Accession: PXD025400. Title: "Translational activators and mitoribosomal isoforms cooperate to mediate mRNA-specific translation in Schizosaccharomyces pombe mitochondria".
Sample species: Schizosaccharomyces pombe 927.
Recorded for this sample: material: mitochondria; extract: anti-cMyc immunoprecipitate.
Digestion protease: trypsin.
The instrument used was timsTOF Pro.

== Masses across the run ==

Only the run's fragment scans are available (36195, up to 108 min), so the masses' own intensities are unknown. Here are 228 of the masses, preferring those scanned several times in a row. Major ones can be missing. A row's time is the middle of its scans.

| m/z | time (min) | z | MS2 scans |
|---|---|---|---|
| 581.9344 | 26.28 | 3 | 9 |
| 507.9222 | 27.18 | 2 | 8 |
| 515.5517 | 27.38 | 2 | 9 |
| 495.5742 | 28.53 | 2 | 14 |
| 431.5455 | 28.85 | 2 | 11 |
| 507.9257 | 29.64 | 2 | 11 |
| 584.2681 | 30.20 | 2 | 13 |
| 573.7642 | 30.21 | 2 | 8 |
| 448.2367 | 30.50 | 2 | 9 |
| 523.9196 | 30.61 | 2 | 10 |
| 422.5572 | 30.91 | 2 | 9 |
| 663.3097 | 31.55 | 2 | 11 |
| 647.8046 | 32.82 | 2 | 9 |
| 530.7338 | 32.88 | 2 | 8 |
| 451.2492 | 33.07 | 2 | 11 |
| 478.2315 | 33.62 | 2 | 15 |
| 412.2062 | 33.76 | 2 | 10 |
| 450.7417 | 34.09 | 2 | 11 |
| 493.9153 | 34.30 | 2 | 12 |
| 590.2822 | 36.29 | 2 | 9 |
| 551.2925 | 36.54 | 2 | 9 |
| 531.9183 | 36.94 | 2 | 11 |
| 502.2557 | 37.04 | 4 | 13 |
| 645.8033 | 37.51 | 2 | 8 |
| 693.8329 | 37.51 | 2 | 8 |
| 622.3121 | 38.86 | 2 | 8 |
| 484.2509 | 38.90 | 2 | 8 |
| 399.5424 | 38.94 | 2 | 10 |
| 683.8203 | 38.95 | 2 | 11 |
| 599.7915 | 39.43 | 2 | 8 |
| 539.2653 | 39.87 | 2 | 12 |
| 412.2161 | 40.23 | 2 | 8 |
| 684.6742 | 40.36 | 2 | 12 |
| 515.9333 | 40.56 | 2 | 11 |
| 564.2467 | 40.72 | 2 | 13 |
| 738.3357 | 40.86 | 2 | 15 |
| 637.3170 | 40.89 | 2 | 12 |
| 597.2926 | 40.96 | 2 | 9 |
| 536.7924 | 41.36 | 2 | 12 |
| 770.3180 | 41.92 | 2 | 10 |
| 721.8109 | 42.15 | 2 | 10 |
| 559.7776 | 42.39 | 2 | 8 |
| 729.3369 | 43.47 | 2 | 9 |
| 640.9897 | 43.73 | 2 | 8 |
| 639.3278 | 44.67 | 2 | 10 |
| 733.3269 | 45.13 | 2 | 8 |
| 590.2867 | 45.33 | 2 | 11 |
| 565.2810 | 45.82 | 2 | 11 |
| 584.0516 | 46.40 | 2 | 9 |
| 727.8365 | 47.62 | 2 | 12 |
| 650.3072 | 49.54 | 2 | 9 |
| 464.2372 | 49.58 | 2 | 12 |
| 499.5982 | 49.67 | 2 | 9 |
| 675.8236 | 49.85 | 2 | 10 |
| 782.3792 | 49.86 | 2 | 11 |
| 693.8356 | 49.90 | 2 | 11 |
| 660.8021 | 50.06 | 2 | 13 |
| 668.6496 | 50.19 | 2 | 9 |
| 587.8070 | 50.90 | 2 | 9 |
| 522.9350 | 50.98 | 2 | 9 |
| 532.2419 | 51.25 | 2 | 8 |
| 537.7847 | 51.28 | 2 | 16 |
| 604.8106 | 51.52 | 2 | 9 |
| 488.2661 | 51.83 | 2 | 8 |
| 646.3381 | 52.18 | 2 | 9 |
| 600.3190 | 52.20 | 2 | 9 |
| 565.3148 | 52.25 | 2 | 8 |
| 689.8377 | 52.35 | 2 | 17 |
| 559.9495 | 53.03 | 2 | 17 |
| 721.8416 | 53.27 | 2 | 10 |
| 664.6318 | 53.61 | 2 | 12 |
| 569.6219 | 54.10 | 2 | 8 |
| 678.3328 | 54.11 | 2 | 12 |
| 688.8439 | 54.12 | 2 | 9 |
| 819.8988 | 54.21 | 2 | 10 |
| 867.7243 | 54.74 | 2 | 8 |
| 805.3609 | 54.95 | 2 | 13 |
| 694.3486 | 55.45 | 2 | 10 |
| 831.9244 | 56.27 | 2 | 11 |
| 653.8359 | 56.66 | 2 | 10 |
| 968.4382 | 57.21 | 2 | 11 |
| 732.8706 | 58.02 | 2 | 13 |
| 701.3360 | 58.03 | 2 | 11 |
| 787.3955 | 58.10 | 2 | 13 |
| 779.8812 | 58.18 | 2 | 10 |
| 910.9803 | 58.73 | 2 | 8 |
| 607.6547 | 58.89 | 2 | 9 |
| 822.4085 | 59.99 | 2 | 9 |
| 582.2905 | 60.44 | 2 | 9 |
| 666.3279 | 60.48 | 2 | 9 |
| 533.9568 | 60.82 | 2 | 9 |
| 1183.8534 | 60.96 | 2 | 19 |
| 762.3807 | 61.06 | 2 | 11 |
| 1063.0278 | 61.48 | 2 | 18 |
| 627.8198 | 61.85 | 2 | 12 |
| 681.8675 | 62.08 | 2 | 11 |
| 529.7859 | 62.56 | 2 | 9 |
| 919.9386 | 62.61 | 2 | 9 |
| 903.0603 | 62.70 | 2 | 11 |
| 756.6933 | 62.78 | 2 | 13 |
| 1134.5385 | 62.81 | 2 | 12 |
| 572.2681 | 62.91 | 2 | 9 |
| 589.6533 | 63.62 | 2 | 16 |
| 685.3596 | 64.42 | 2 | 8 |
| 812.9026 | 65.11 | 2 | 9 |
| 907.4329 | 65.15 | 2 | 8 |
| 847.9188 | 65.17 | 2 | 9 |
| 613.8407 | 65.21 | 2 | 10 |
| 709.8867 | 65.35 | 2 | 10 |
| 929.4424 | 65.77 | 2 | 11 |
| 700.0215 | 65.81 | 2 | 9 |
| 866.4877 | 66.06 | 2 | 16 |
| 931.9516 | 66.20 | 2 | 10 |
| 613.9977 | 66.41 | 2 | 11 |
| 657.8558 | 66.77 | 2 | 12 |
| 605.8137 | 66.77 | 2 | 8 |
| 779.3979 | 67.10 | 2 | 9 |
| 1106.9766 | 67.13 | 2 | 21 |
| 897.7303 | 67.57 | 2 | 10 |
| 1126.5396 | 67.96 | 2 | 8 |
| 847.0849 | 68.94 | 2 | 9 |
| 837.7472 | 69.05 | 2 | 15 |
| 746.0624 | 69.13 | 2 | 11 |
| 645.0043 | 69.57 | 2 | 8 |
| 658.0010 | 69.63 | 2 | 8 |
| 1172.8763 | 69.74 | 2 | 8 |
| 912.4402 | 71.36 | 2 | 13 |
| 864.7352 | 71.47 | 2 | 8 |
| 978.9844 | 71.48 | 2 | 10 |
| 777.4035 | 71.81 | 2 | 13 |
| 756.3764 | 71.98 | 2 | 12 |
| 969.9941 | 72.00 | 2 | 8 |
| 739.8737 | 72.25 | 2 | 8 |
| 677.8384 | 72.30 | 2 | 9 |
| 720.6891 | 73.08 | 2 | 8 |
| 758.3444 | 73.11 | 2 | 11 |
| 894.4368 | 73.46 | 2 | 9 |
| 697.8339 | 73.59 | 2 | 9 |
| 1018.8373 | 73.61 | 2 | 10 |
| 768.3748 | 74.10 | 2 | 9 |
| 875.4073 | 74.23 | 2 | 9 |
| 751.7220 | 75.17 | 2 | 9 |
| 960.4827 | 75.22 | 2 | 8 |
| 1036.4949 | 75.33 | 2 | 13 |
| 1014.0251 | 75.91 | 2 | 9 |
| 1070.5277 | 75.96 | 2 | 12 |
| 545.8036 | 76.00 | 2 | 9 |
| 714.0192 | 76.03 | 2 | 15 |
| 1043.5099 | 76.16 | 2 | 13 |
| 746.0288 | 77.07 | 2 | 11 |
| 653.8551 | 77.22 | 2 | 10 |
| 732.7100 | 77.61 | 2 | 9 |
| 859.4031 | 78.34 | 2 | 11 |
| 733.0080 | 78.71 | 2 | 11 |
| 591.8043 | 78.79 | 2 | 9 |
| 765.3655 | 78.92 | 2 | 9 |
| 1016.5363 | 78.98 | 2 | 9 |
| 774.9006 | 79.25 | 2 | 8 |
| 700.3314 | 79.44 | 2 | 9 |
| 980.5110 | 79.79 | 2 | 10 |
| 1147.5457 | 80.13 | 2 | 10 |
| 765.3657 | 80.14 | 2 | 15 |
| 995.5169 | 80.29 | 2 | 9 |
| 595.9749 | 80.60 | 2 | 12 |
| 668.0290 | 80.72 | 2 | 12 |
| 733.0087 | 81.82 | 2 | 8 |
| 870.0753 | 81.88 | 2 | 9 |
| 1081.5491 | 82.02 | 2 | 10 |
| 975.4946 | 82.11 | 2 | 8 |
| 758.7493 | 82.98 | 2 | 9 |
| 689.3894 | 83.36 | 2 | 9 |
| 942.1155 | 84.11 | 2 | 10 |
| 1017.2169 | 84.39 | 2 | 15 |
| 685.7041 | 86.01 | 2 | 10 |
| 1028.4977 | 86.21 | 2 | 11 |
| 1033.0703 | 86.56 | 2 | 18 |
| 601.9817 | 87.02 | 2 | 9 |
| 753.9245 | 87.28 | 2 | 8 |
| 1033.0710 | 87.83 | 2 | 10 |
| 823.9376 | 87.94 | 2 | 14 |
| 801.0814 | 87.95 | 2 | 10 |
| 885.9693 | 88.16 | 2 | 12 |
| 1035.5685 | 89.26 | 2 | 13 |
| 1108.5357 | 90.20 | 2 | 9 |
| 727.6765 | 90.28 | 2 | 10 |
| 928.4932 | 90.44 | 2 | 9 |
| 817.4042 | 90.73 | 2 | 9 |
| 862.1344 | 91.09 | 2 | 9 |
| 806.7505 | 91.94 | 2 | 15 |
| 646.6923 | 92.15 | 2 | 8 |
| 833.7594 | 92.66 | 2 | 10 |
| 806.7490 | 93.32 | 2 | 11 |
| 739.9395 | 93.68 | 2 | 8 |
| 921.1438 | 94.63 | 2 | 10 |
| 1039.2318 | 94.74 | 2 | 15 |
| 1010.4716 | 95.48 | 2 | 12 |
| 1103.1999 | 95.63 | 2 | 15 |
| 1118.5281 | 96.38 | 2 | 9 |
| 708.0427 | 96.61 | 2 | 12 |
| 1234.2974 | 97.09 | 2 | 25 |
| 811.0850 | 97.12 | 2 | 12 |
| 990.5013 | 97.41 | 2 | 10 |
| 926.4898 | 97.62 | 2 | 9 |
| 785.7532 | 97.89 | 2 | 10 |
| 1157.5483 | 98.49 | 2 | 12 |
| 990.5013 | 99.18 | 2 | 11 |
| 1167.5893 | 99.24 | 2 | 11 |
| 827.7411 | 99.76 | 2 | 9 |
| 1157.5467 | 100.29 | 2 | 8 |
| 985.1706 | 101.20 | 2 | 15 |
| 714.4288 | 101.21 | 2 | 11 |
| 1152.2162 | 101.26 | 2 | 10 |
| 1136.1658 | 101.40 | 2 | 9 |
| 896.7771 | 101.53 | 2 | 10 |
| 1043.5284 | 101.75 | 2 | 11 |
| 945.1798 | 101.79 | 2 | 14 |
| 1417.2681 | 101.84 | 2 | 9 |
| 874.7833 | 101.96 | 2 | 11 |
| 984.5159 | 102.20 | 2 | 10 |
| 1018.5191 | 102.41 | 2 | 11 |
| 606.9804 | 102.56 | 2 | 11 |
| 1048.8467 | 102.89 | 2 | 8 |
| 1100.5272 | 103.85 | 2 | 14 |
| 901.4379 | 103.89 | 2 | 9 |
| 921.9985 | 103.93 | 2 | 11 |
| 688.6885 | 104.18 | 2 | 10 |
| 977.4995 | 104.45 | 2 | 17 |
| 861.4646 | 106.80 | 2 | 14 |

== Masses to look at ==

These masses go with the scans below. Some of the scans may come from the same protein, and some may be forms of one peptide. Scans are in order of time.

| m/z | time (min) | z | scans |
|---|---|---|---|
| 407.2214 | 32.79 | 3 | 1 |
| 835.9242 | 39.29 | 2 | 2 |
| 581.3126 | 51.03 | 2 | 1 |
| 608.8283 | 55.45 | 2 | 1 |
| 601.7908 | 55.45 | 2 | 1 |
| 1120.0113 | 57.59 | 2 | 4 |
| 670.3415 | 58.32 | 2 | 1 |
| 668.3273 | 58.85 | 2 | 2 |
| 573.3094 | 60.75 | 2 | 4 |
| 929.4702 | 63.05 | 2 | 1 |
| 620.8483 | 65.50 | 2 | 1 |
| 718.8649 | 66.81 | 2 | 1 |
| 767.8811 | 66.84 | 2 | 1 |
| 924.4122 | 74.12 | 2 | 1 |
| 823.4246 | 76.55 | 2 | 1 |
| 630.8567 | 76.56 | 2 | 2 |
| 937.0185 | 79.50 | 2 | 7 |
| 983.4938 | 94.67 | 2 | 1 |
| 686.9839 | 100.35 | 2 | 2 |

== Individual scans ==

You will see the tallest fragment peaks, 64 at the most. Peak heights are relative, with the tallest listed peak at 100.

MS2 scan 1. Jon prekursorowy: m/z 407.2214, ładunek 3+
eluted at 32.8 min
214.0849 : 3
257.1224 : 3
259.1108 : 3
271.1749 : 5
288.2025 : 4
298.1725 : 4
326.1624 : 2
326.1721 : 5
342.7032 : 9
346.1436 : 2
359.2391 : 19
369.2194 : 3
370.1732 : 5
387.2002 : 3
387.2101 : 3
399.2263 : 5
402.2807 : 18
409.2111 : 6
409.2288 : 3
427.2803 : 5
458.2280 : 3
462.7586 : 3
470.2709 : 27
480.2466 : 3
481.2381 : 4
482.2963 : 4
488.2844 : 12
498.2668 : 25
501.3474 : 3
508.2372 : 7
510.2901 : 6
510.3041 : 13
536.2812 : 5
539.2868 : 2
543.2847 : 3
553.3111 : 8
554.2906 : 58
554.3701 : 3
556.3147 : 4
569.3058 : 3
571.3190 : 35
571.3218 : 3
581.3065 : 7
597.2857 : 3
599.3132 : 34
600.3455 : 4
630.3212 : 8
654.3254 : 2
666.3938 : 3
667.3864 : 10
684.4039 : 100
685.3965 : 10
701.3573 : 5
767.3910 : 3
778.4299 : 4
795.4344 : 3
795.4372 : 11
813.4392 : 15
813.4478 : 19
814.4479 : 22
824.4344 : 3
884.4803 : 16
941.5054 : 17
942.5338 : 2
Identified fragments:
y6++: 342.70
y4: 470.27
y5-H2O: 553.31
y5-NH3: 554.29
y5: 571.32
y6-H2O: 666.39
y6-NH3: 667.39
y6: 684.40
Candidate sequences:
  IMQYITHVSK, probability 60%
  anything else, probability 40%
Protein: Myosin-1 (myo1, Q9Y7Z8), if the peptide is right

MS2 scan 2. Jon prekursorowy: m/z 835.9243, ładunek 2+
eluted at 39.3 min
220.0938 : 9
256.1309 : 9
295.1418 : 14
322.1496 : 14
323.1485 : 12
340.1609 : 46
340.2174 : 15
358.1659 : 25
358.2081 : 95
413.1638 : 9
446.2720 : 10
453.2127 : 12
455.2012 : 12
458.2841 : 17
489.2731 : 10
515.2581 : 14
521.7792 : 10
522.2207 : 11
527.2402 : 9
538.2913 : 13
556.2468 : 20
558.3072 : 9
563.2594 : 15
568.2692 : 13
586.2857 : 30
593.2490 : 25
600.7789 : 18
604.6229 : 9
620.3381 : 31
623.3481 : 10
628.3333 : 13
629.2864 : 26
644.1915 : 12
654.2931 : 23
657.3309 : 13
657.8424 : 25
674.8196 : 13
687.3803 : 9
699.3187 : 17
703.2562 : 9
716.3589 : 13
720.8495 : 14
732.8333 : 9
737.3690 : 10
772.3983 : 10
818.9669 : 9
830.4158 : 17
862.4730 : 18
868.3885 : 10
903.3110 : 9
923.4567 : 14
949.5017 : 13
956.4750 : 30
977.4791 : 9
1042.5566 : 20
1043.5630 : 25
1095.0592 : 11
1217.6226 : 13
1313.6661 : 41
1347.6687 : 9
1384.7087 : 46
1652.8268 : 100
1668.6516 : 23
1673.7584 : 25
Identified fragments:
int. SAP: 256.13
b4-H2O: 340.16
b4: 358.17
y4: 358.21
y12++: 521.78
b7: 629.29
y15++: 657.33
y12: 1042.56
y12 isotope: 1043.56
y15: 1313.67
y16: 1384.71
Candidate sequences:
  QASAPSSPGTTSAAVPGGK, probability 60%
  anything else, probability 40%
Protein: Meiotically up-regulated protein C8C9.04 (SPAC8C9.04, O14273), if the peptide is right

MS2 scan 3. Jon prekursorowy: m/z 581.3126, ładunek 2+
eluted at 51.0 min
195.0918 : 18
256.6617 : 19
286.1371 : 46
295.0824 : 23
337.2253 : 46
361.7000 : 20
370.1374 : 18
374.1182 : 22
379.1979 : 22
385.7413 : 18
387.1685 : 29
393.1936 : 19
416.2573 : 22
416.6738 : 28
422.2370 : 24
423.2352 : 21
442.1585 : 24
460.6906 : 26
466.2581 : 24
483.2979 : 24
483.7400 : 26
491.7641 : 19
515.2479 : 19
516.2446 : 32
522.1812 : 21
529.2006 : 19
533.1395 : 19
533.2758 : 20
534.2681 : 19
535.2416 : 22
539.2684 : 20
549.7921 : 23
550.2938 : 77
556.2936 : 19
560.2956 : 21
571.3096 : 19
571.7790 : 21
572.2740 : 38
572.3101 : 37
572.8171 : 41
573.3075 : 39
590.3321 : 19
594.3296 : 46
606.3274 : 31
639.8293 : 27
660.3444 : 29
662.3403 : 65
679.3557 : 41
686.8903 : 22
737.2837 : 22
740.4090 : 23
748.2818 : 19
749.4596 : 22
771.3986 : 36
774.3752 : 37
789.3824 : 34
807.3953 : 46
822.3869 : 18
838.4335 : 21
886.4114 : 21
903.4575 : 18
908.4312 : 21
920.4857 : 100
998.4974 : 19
Identified fragments:
b3-H2O: 337.23
y3: 422.24
b4-H2O: 466.26
y4-NH3: 533.28
y4: 550.29
precursor-H2O++: 572.31
precursor-H2O++ isotope: 572.82
b5-H2O: 594.33
y6-H2O: 789.38
y6: 807.40
y7-NH3: 903.46
y7: 920.49
b8-NH3: 998.50
Candidate sequences:
  QLLEQQFQK, probability 98%
Protein: Phenylalanine--tRNA ligase, mitochondrial (mfs1, O74952)

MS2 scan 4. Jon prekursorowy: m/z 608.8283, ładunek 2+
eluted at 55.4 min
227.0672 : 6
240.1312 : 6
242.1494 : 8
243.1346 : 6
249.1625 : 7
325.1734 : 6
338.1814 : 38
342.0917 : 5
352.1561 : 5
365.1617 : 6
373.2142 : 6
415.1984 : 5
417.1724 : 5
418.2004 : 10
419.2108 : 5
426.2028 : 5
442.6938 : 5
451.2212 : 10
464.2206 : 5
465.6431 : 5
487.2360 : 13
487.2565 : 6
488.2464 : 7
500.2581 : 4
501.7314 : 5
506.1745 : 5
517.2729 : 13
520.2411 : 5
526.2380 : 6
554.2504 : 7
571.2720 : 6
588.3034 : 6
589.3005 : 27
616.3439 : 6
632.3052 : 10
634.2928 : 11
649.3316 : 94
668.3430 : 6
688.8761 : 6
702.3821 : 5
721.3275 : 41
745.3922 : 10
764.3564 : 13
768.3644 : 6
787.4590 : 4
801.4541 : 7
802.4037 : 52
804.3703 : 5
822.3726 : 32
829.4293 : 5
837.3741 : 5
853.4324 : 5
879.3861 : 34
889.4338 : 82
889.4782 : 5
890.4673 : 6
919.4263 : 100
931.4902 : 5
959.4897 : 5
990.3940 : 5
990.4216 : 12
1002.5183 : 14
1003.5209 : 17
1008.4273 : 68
Identified fragments:
y3: 418.20
y4: 517.27
y5: 616.34
y6: 745.39
y7: 802.40
y8: 889.43
y9: 1002.52
Candidate sequences:
  LTISGEVVNER, probability 99%
Protein: Heat shock protein 16 (hsp16, O14368)

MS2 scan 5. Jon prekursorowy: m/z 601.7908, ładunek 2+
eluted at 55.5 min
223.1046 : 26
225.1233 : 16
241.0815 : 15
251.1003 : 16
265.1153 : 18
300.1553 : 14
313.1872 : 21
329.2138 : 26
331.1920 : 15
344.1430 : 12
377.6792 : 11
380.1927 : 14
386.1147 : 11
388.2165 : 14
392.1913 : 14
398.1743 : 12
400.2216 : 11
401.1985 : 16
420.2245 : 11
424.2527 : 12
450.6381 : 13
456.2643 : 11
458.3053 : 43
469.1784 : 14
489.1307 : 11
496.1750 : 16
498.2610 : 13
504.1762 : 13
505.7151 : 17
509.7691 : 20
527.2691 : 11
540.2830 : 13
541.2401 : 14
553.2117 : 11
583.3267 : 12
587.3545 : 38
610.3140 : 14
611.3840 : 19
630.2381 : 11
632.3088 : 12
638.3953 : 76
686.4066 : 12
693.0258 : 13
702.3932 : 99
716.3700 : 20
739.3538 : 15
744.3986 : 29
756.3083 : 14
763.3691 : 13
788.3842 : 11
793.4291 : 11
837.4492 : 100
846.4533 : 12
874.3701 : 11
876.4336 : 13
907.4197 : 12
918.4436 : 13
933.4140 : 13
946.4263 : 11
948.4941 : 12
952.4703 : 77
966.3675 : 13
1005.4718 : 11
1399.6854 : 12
Identified fragments:
a2: 223.10
b2: 251.10
y4: 458.31
y5: 587.35
y7: 837.45
y8: 952.47
Candidate sequences:
  SYDSYEIVAR, probability 90%
Protein: U3 small nucleolar RNA-associated protein 20 (utp20, O60055)

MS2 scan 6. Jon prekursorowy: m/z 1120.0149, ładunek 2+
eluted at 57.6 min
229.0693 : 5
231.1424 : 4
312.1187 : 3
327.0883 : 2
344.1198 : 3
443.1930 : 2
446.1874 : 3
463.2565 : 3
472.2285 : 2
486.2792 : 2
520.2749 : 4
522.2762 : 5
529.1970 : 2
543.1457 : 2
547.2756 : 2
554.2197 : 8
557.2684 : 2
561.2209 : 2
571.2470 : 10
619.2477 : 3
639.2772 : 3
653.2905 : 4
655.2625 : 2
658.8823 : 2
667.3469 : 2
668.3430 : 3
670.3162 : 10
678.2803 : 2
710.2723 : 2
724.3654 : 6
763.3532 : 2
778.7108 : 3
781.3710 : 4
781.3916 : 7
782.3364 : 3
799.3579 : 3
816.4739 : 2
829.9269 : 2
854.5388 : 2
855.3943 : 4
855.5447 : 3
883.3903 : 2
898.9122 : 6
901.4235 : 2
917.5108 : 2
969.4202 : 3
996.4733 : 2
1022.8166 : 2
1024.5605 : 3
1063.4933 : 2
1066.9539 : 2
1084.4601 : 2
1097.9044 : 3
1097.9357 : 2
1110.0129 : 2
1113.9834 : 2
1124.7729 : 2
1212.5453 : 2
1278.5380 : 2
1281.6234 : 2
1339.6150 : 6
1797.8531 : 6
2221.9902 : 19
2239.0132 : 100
Identified fragments:
b3-NH3: 327.09
b3: 344.12
b4: 443.19
y5: 463.26
y6: 520.27
b5-NH3: 554.22
b5: 571.25
b6-NH3: 653.29
y7: 667.35
b6: 670.32
y8: 724.37
y9: 781.39
b7-NH3: 782.34
b7: 799.36
b8-NH3: 883.39
y18++: 898.91
b9-H2O: 969.42
y20-H2O++: 996.47
b10-NH3: 1084.46
y14: 1339.62
precursor: 2239.01
Candidate sequences:
  NDNVQVETSNEEVGGFGAASSK, probability 99%
Protein: Uncharacterized transporter C5D6.04 (SPAC5D6.04, O14197)

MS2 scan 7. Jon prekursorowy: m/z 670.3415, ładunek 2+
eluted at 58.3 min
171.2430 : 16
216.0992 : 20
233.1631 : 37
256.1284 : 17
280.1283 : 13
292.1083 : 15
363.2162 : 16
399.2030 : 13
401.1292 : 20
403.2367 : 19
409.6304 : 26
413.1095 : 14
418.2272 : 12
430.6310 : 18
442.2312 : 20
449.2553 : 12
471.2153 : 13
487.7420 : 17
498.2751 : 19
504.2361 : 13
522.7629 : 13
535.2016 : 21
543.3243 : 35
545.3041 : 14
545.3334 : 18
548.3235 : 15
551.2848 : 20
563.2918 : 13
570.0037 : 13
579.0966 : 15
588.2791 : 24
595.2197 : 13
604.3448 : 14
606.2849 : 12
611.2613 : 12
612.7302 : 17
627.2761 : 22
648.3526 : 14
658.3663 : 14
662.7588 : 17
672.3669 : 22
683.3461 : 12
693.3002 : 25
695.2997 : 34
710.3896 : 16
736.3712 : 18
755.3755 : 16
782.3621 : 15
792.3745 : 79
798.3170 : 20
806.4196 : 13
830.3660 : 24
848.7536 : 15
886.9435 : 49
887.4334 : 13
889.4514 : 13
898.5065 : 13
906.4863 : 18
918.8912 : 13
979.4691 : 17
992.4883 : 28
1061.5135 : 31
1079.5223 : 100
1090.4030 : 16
Identified fragments:
a2: 233.16
y9-H2O++: 487.74
y6: 693.30
y7: 792.37
y9: 992.49
y10-H2O: 1061.51
y10: 1079.52
Candidate sequences:
  FISSLVSDESQK, probability 90%
Protein: U3 small nucleolar RNA-associated protein 20 (utp20, O60055)

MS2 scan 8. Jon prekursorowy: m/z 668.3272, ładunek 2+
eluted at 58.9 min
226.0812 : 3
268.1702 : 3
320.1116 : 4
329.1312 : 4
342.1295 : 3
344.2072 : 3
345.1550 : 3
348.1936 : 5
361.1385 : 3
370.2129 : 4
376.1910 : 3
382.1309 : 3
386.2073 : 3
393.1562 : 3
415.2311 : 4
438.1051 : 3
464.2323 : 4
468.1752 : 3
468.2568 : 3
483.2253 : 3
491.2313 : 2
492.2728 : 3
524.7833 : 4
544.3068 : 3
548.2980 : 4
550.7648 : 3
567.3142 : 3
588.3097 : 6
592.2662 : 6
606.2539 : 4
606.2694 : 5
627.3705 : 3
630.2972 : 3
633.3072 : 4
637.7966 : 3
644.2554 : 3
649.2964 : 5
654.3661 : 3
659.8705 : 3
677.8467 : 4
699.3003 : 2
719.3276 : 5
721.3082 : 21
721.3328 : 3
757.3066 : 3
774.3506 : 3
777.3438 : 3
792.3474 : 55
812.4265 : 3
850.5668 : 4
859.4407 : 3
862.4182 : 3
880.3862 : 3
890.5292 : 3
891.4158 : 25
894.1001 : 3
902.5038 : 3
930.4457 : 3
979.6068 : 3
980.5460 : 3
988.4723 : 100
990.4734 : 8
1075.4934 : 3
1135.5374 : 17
Identified fragments:
b3: 348.19
y3: 376.19
int. FPVA: 415.23
b5: 544.31
y5: 592.27
y6: 721.31
y7-H2O: 774.35
y7: 792.35
y8: 891.42
y9: 988.47
y10: 1135.54
Candidate sequences:
  SIFPVAEESNSR, probability 99%
Protein: Myosin-1 (myo1, Q9Y7Z8)

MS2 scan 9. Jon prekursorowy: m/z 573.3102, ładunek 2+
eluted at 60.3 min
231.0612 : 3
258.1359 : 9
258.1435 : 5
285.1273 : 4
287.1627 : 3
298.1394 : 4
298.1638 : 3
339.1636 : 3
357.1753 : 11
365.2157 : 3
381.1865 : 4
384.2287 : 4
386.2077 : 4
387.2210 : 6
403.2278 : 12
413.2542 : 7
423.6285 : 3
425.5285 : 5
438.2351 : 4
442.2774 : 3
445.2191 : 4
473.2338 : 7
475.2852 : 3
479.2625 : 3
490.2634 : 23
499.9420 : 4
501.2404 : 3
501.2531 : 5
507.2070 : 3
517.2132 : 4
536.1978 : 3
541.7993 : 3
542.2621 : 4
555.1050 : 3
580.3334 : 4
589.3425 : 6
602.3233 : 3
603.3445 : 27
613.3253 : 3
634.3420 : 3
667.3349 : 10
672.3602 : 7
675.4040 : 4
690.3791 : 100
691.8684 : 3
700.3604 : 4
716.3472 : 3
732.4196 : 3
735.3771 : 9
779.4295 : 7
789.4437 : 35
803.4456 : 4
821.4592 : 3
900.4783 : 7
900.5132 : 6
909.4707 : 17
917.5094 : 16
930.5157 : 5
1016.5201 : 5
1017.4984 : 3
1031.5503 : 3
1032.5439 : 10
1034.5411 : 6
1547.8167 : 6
Identified fragments: none
Candidate sequences: unidentified

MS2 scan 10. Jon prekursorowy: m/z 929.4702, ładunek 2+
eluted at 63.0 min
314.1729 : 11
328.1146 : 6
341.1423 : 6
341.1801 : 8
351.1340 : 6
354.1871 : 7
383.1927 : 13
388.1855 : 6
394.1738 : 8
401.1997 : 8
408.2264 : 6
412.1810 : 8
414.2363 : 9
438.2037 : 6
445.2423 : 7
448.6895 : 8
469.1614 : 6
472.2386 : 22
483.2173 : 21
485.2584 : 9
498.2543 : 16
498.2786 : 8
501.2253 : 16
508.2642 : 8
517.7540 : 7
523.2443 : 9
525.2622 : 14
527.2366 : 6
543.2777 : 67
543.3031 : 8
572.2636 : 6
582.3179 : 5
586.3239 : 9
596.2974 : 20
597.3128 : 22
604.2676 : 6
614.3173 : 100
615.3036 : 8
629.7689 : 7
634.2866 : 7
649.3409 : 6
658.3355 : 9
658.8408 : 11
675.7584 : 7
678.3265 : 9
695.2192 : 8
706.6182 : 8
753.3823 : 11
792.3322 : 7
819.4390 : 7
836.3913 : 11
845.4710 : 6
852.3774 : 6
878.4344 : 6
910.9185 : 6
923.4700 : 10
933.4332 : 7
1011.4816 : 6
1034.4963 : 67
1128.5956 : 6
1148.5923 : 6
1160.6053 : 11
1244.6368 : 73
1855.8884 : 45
Identified fragments:
int. AIE: 314.17
b4-H2O: 383.19
b4: 401.20
b5: 472.24
y10++: 517.75
b6-H2O: 525.26
b6: 543.28
b7-H2O: 596.30
b7: 614.32
y13-H2O++: 649.34
y13++: 658.34
y13++ isotope: 658.84
y6: 678.33
y8: 836.39
y10: 1034.50
y12: 1244.64
Candidate sequences:
  SAIEAAAPIPTSADTVESK, probability 90%
Protein: Meiotically up-regulated protein C8C9.04 (SPAC8C9.04, O14273)

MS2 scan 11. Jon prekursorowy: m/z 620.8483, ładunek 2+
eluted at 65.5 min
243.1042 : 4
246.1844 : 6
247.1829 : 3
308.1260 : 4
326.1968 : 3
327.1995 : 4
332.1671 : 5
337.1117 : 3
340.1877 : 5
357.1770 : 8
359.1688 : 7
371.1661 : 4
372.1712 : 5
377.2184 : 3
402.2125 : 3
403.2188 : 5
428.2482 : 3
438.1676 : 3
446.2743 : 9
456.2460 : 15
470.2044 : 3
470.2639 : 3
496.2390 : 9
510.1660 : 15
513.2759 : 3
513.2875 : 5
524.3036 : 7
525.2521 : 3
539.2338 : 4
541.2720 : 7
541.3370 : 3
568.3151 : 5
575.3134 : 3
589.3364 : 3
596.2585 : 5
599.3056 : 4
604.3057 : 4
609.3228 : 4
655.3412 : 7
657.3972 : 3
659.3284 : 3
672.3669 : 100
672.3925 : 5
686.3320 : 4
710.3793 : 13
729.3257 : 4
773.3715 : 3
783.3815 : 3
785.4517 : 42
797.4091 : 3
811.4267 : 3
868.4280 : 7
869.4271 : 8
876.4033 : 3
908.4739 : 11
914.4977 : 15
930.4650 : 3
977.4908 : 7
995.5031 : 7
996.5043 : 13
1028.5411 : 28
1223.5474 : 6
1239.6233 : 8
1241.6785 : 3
Identified fragments:
b3: 327.20
int. ELP: 340.19
int. LNE: 357.18
a4: 428.25
y4: 446.27
b4: 456.25
int. LNEL: 470.26
y5: 575.31
y6-NH3: 655.34
y6: 672.37
y7: 785.45
y8: 914.50
y9: 1028.54
Candidate sequences:
  VLNELPEIASR, probability 99%
Protein: U3 small nucleolar RNA-associated protein 20 (utp20, O60055)
Probably mixed in: FPSPTTIADYK (2+), giving y4 496.24, y5 609.32, y8 908.47, y9 995.50

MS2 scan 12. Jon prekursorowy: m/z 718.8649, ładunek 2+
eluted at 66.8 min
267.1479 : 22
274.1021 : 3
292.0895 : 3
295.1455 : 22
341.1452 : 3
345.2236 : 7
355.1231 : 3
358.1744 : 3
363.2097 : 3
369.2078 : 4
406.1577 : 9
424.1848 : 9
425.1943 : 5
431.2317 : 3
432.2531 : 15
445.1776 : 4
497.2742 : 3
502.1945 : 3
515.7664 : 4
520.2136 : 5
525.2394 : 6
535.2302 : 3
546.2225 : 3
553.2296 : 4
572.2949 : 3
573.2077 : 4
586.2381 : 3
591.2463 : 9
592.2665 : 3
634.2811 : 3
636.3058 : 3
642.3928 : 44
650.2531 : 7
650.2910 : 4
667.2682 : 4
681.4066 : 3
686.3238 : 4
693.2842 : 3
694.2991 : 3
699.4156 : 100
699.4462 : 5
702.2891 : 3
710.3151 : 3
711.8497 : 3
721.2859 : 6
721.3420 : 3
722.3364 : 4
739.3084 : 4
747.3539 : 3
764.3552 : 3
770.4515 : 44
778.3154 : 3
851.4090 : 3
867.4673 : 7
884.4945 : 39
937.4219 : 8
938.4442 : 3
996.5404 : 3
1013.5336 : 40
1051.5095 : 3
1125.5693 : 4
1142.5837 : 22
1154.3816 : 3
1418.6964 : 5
Identified fragments:
a2: 267.15
b2: 295.15
y3: 345.22
int. FEE: 406.16
b3: 424.18
y4: 432.25
b4: 553.23
y6: 642.39
b5-NH3: 650.25
b5: 667.27
y7-H2O: 681.41
y7: 699.42
b6-NH3: 721.29
y8: 770.45
b7-NH3: 778.32
y9-NH3: 867.47
y9: 884.49
y10: 1013.53
y11-NH3: 1125.57
y11: 1142.58
Candidate sequences:
  FFEENAGPISAVR, probability 99%
Protein: La protein homolog (sla1, P87058)

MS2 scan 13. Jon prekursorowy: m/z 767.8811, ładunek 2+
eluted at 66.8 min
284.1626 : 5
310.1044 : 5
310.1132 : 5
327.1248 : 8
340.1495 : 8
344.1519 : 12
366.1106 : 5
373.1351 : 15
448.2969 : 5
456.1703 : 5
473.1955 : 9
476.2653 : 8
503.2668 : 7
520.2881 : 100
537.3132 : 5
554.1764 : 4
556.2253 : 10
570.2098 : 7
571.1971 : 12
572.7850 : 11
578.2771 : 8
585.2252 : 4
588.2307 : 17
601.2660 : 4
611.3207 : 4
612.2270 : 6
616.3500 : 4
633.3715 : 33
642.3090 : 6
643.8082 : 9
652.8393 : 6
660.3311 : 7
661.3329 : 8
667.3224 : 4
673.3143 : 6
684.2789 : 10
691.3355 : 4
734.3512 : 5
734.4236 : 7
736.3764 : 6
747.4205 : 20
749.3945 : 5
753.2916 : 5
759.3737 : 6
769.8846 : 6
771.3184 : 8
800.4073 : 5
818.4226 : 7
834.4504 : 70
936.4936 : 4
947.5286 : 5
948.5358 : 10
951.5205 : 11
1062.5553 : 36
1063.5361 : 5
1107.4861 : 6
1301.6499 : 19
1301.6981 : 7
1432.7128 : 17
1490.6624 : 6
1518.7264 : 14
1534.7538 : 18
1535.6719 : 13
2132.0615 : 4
Identified fragments:
b3-NH3: 327.12
b3: 344.15
int. QED: 373.14
b4-NH3: 456.17
b4: 473.20
y4-NH3: 503.27
y4: 520.29
b5-H2O: 570.21
b5-NH3: 571.20
b5: 588.23
y5-NH3: 616.35
y5: 633.37
y11++: 660.33
b6-NH3: 684.28
y6: 747.42
precursor-NH3++: 759.37
b7-NH3: 771.32
y7: 834.45
y8: 947.53
y9: 1062.56
y11-H2O: 1301.65
precursor: 1534.75
Candidate sequences:
  TNQEDLSNLPTFR, probability 99%
Protein: U3 small nucleolar RNA-associated protein 20 (utp20, O60055)

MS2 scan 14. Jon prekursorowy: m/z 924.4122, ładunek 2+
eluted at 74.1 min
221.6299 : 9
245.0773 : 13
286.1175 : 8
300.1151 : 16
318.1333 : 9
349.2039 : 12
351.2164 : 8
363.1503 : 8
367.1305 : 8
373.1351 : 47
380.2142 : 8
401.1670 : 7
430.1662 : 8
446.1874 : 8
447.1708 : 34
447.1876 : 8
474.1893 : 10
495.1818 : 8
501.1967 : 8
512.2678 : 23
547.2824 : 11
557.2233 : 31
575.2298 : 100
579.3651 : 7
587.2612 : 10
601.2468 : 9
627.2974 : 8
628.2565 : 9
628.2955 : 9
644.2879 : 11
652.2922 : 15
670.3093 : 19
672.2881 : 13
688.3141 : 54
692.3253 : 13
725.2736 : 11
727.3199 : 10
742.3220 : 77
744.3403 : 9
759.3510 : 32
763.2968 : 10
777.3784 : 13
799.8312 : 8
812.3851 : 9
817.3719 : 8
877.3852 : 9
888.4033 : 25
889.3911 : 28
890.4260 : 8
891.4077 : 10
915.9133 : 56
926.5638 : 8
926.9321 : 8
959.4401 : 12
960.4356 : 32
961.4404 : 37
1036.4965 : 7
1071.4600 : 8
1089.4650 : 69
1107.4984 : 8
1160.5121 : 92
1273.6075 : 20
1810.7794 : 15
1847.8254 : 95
Identified fragments:
int. DE: 245.08
b3-H2O: 300.12
b3: 318.13
y3: 349.20
int. DEQ: 373.14
b4: 447.17
y4: 512.27
b5-H2O: 557.22
b5: 575.23
y5: 627.30
y11-H2O++: 628.30
b6-H2O: 670.31
b6: 688.31
y12-H2O++: 692.33
y6: 742.32
b7: 759.35
b8: 888.40
y7: 889.39
precursor-NH3++: 915.91
b9: 959.44
y8: 960.44
y8 isotope: 961.44
y9-H2O: 1071.46
y9: 1089.47
y10: 1160.51
y11: 1273.61
precursor: 1847.83
Candidate sequences:
  TTDEQIAEAFDDYTTK, probability 99%
Protein: V-type proton ATPase subunit F (vma7, O43046)

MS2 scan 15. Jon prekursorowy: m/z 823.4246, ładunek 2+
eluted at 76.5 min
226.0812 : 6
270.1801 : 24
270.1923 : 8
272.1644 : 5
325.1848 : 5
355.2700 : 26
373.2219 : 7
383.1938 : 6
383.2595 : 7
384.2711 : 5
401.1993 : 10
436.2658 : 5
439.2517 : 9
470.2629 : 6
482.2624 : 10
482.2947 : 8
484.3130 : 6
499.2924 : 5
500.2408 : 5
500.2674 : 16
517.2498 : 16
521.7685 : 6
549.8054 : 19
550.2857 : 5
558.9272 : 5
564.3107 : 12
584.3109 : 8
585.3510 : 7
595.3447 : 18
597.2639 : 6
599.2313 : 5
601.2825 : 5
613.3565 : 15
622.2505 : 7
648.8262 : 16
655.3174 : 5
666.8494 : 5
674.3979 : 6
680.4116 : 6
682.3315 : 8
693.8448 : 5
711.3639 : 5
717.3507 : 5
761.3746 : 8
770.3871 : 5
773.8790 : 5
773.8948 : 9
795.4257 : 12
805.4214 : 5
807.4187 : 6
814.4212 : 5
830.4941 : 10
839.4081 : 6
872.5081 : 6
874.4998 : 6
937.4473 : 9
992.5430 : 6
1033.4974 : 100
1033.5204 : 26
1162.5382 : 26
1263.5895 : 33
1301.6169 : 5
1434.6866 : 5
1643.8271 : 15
Identified fragments:
b3: 270.18
a4: 355.27
b4: 383.26
b5: 484.31
y8++: 517.25
y4: 564.31
b6-H2O: 595.34
int. PEQDE: 599.23
b6: 613.36
y12++: 717.35
y13++: 773.89
precursor-H2O++: 814.42
y8: 1033.50
y9: 1162.54
y10: 1263.59
Candidate sequences:
  VIGITEPEQDEIFR, probability 99%
Protein: Myosin-1 (myo1, Q9Y7Z8)

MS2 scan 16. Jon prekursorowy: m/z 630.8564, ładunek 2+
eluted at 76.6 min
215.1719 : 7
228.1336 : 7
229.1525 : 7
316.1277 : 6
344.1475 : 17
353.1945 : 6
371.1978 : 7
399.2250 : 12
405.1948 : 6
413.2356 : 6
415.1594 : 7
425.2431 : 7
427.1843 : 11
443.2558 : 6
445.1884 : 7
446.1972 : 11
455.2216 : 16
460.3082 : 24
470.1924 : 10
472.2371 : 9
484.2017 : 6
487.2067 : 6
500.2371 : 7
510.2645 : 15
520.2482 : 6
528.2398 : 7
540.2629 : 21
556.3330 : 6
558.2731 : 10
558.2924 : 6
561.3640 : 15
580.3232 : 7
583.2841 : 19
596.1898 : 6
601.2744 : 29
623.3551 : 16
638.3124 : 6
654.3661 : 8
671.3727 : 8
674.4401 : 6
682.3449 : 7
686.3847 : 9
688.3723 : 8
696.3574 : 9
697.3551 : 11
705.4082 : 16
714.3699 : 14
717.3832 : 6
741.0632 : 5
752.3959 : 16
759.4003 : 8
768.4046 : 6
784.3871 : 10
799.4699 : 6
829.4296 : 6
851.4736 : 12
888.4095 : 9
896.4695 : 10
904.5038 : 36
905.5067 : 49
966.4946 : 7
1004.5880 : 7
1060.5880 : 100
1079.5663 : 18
Identified fragments:
int. DDLT: 445.19
y4: 460.31
b5: 472.24
y5: 561.36
y11++: 580.32
y6: 674.44
b7-H2O: 682.34
b9-H2O: 896.47
y8: 904.50
y10: 1060.59
Candidate sequences:
  TVGVDDLTLLSK, probability 99%
Protein: Myosin-1 (myo1, Q9Y7Z8)

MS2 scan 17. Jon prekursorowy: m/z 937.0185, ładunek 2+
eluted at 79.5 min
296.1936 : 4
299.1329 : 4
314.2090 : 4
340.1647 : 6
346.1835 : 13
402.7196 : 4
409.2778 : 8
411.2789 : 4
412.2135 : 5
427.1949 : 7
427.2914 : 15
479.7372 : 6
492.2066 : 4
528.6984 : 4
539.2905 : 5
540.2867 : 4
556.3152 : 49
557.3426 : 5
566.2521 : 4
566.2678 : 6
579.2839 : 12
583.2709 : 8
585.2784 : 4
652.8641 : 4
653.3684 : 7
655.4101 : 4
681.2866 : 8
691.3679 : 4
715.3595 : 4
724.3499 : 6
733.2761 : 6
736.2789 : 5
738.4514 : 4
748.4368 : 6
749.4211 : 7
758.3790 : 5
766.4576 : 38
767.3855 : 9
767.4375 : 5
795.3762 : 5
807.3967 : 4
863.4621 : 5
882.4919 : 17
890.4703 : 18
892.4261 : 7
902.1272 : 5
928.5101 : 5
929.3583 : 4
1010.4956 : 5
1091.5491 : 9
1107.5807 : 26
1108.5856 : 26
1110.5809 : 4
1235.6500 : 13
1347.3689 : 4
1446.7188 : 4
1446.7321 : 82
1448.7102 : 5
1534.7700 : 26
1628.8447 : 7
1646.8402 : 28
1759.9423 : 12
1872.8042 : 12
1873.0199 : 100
Identified fragments:
int. SPN: 299.13
int. LLS: 314.21
y3: 346.18
b4-H2O: 409.28
int. SPNQ: 427.19
b4: 427.29
y5-NH3: 539.29
y5: 556.32
int. PNQPED: 681.29
y13-NH3++: 715.36
a7: 738.45
b7-H2O: 748.44
b7-NH3: 749.42
y14-H2O++: 758.38
b7: 766.46
y14++: 767.39
y8-H2O: 863.46
precursor-NH3++: 928.51
b10: 1107.58
b10 isotope: 1108.59
y11: 1235.65
y13: 1446.73
y15-H2O: 1628.84
y15: 1646.84
y16: 1759.94
precursor: 1873.02
Candidate sequences:
  ILLSPNQPEDPLPIGNR, probability 99%
Protein: Uncharacterized transporter C5D6.04 (SPAC5D6.04, O14197)

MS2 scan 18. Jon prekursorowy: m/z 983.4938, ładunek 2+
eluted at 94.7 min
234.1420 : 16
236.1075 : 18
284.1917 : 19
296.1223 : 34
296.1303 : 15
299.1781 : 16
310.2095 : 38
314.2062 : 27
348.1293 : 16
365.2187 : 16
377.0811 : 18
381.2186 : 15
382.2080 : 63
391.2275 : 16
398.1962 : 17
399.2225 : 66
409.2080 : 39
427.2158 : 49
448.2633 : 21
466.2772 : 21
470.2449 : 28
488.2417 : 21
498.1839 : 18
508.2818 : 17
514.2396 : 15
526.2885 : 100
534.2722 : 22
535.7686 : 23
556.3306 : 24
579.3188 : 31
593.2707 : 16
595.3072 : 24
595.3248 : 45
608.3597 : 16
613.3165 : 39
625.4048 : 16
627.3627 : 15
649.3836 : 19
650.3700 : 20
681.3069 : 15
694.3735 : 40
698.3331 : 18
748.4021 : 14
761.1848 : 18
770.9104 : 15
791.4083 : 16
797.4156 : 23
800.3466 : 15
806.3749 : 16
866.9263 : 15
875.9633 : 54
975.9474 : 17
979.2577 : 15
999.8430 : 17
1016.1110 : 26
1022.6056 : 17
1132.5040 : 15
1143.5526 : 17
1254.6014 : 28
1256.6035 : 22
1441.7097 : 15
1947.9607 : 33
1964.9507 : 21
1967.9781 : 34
Identified fragments:
b3-H2O: 296.12
int. PIV: 310.21
y3: 391.23
a4: 399.22
b4-H2O: 409.21
b4: 427.22
y4: 448.26
b5-H2O: 508.28
b5: 526.29
b6-H2O: 595.31
b6: 613.32
b7-H2O: 694.37
y16-NH3++: 866.93
y11: 1254.60
Candidate sequences:
  ESPIVSVETNFDSLGFPK, probability 90%
Protein: Phenylalanine--tRNA ligase, mitochondrial (mfs1, O74952)

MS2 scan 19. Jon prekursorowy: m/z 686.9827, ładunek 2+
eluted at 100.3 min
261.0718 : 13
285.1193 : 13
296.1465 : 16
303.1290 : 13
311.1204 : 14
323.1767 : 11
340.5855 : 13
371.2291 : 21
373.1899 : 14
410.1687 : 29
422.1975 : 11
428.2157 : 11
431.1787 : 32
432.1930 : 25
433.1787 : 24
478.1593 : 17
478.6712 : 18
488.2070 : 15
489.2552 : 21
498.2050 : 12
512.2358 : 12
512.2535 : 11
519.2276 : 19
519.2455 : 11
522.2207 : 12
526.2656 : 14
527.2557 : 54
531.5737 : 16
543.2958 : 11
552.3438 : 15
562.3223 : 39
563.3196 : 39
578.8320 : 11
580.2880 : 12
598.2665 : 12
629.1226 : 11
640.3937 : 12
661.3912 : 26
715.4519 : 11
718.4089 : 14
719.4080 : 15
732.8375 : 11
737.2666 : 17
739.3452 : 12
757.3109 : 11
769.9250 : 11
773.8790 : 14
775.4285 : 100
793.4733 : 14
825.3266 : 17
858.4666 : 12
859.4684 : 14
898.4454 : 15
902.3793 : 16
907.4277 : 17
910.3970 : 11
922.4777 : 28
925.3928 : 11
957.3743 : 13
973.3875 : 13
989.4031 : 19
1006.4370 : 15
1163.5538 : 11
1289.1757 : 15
Identified fragments: none
Candidate sequences: none found

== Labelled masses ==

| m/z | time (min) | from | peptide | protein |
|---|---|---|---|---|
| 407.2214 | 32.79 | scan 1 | IMQYITHVSK (uncertain) | myo1, if the peptide is right |
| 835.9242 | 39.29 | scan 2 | QASAPSSPGTTSAAVPGGK (uncertain) | SPAC8C9.04, if the peptide is right |
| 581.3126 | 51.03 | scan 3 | QLLEQQFQK | mfs1 |
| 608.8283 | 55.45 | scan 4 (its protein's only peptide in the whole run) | LTISGEVVNER | hsp16 (rests on one peptide) |
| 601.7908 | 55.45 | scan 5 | SYDSYEIVAR | utp20 |
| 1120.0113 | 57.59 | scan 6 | NDNVQVETSNEEVGGFGAASSK | SPAC5D6.04 |
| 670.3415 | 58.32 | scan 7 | FISSLVSDESQK | utp20 |
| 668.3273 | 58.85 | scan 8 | SIFPVAEESNSR | myo1 |
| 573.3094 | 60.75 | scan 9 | unknown | - |
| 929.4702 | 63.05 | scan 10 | SAIEAAAPIPTSADTVESK | SPAC8C9.04 |
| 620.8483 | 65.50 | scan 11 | VLNELPEIASR | utp20 |
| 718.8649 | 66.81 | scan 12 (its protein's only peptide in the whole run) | FFEENAGPISAVR | sla1 (rests on one peptide) |
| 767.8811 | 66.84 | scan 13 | TNQEDLSNLPTFR | utp20 |
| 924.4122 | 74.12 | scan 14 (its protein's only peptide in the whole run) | TTDEQIAEAFDDYTTK | vma7 (rests on one peptide) |
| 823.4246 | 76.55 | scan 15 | VIGITEPEQDEIFR | myo1 |
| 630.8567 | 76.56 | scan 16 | TVGVDDLTLLSK | myo1 |
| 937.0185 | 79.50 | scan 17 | ILLSPNQPEDPLPIGNR | SPAC5D6.04 |
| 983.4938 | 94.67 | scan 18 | ESPIVSVETNFDSLGFPK | mfs1 |
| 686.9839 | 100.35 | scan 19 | unknown | - |

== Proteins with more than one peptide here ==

- Scans 3 and 18: 2 peptides of Phenylalanine--tRNA ligase, mitochondrial (mfs1, O74952). These scans cover residues 57-65 and 74-91 of its 429 residues.
- Scans 5, 7, 11 and 13: 4 peptides of U3 small nucleolar RNA-associated protein 20 (utp20, O60055). These scans cover residues 411-422, 765-777, 783-793 and 1770-1779 of its 2493 residues.
- Scans 6 and 17: 2 peptides of Uncharacterized transporter C5D6.04 (SPAC5D6.04, O14197). These scans cover residues 180-196 and 243-264 of its 452 residues.
- Scans 8, 15 and 16: 3 peptides of Myosin-1 (myo1, Q9Y7Z8). These scans cover residues 39-50, 286-299 and 568-579 of its 1217 residues. Scan 1 may belong here too.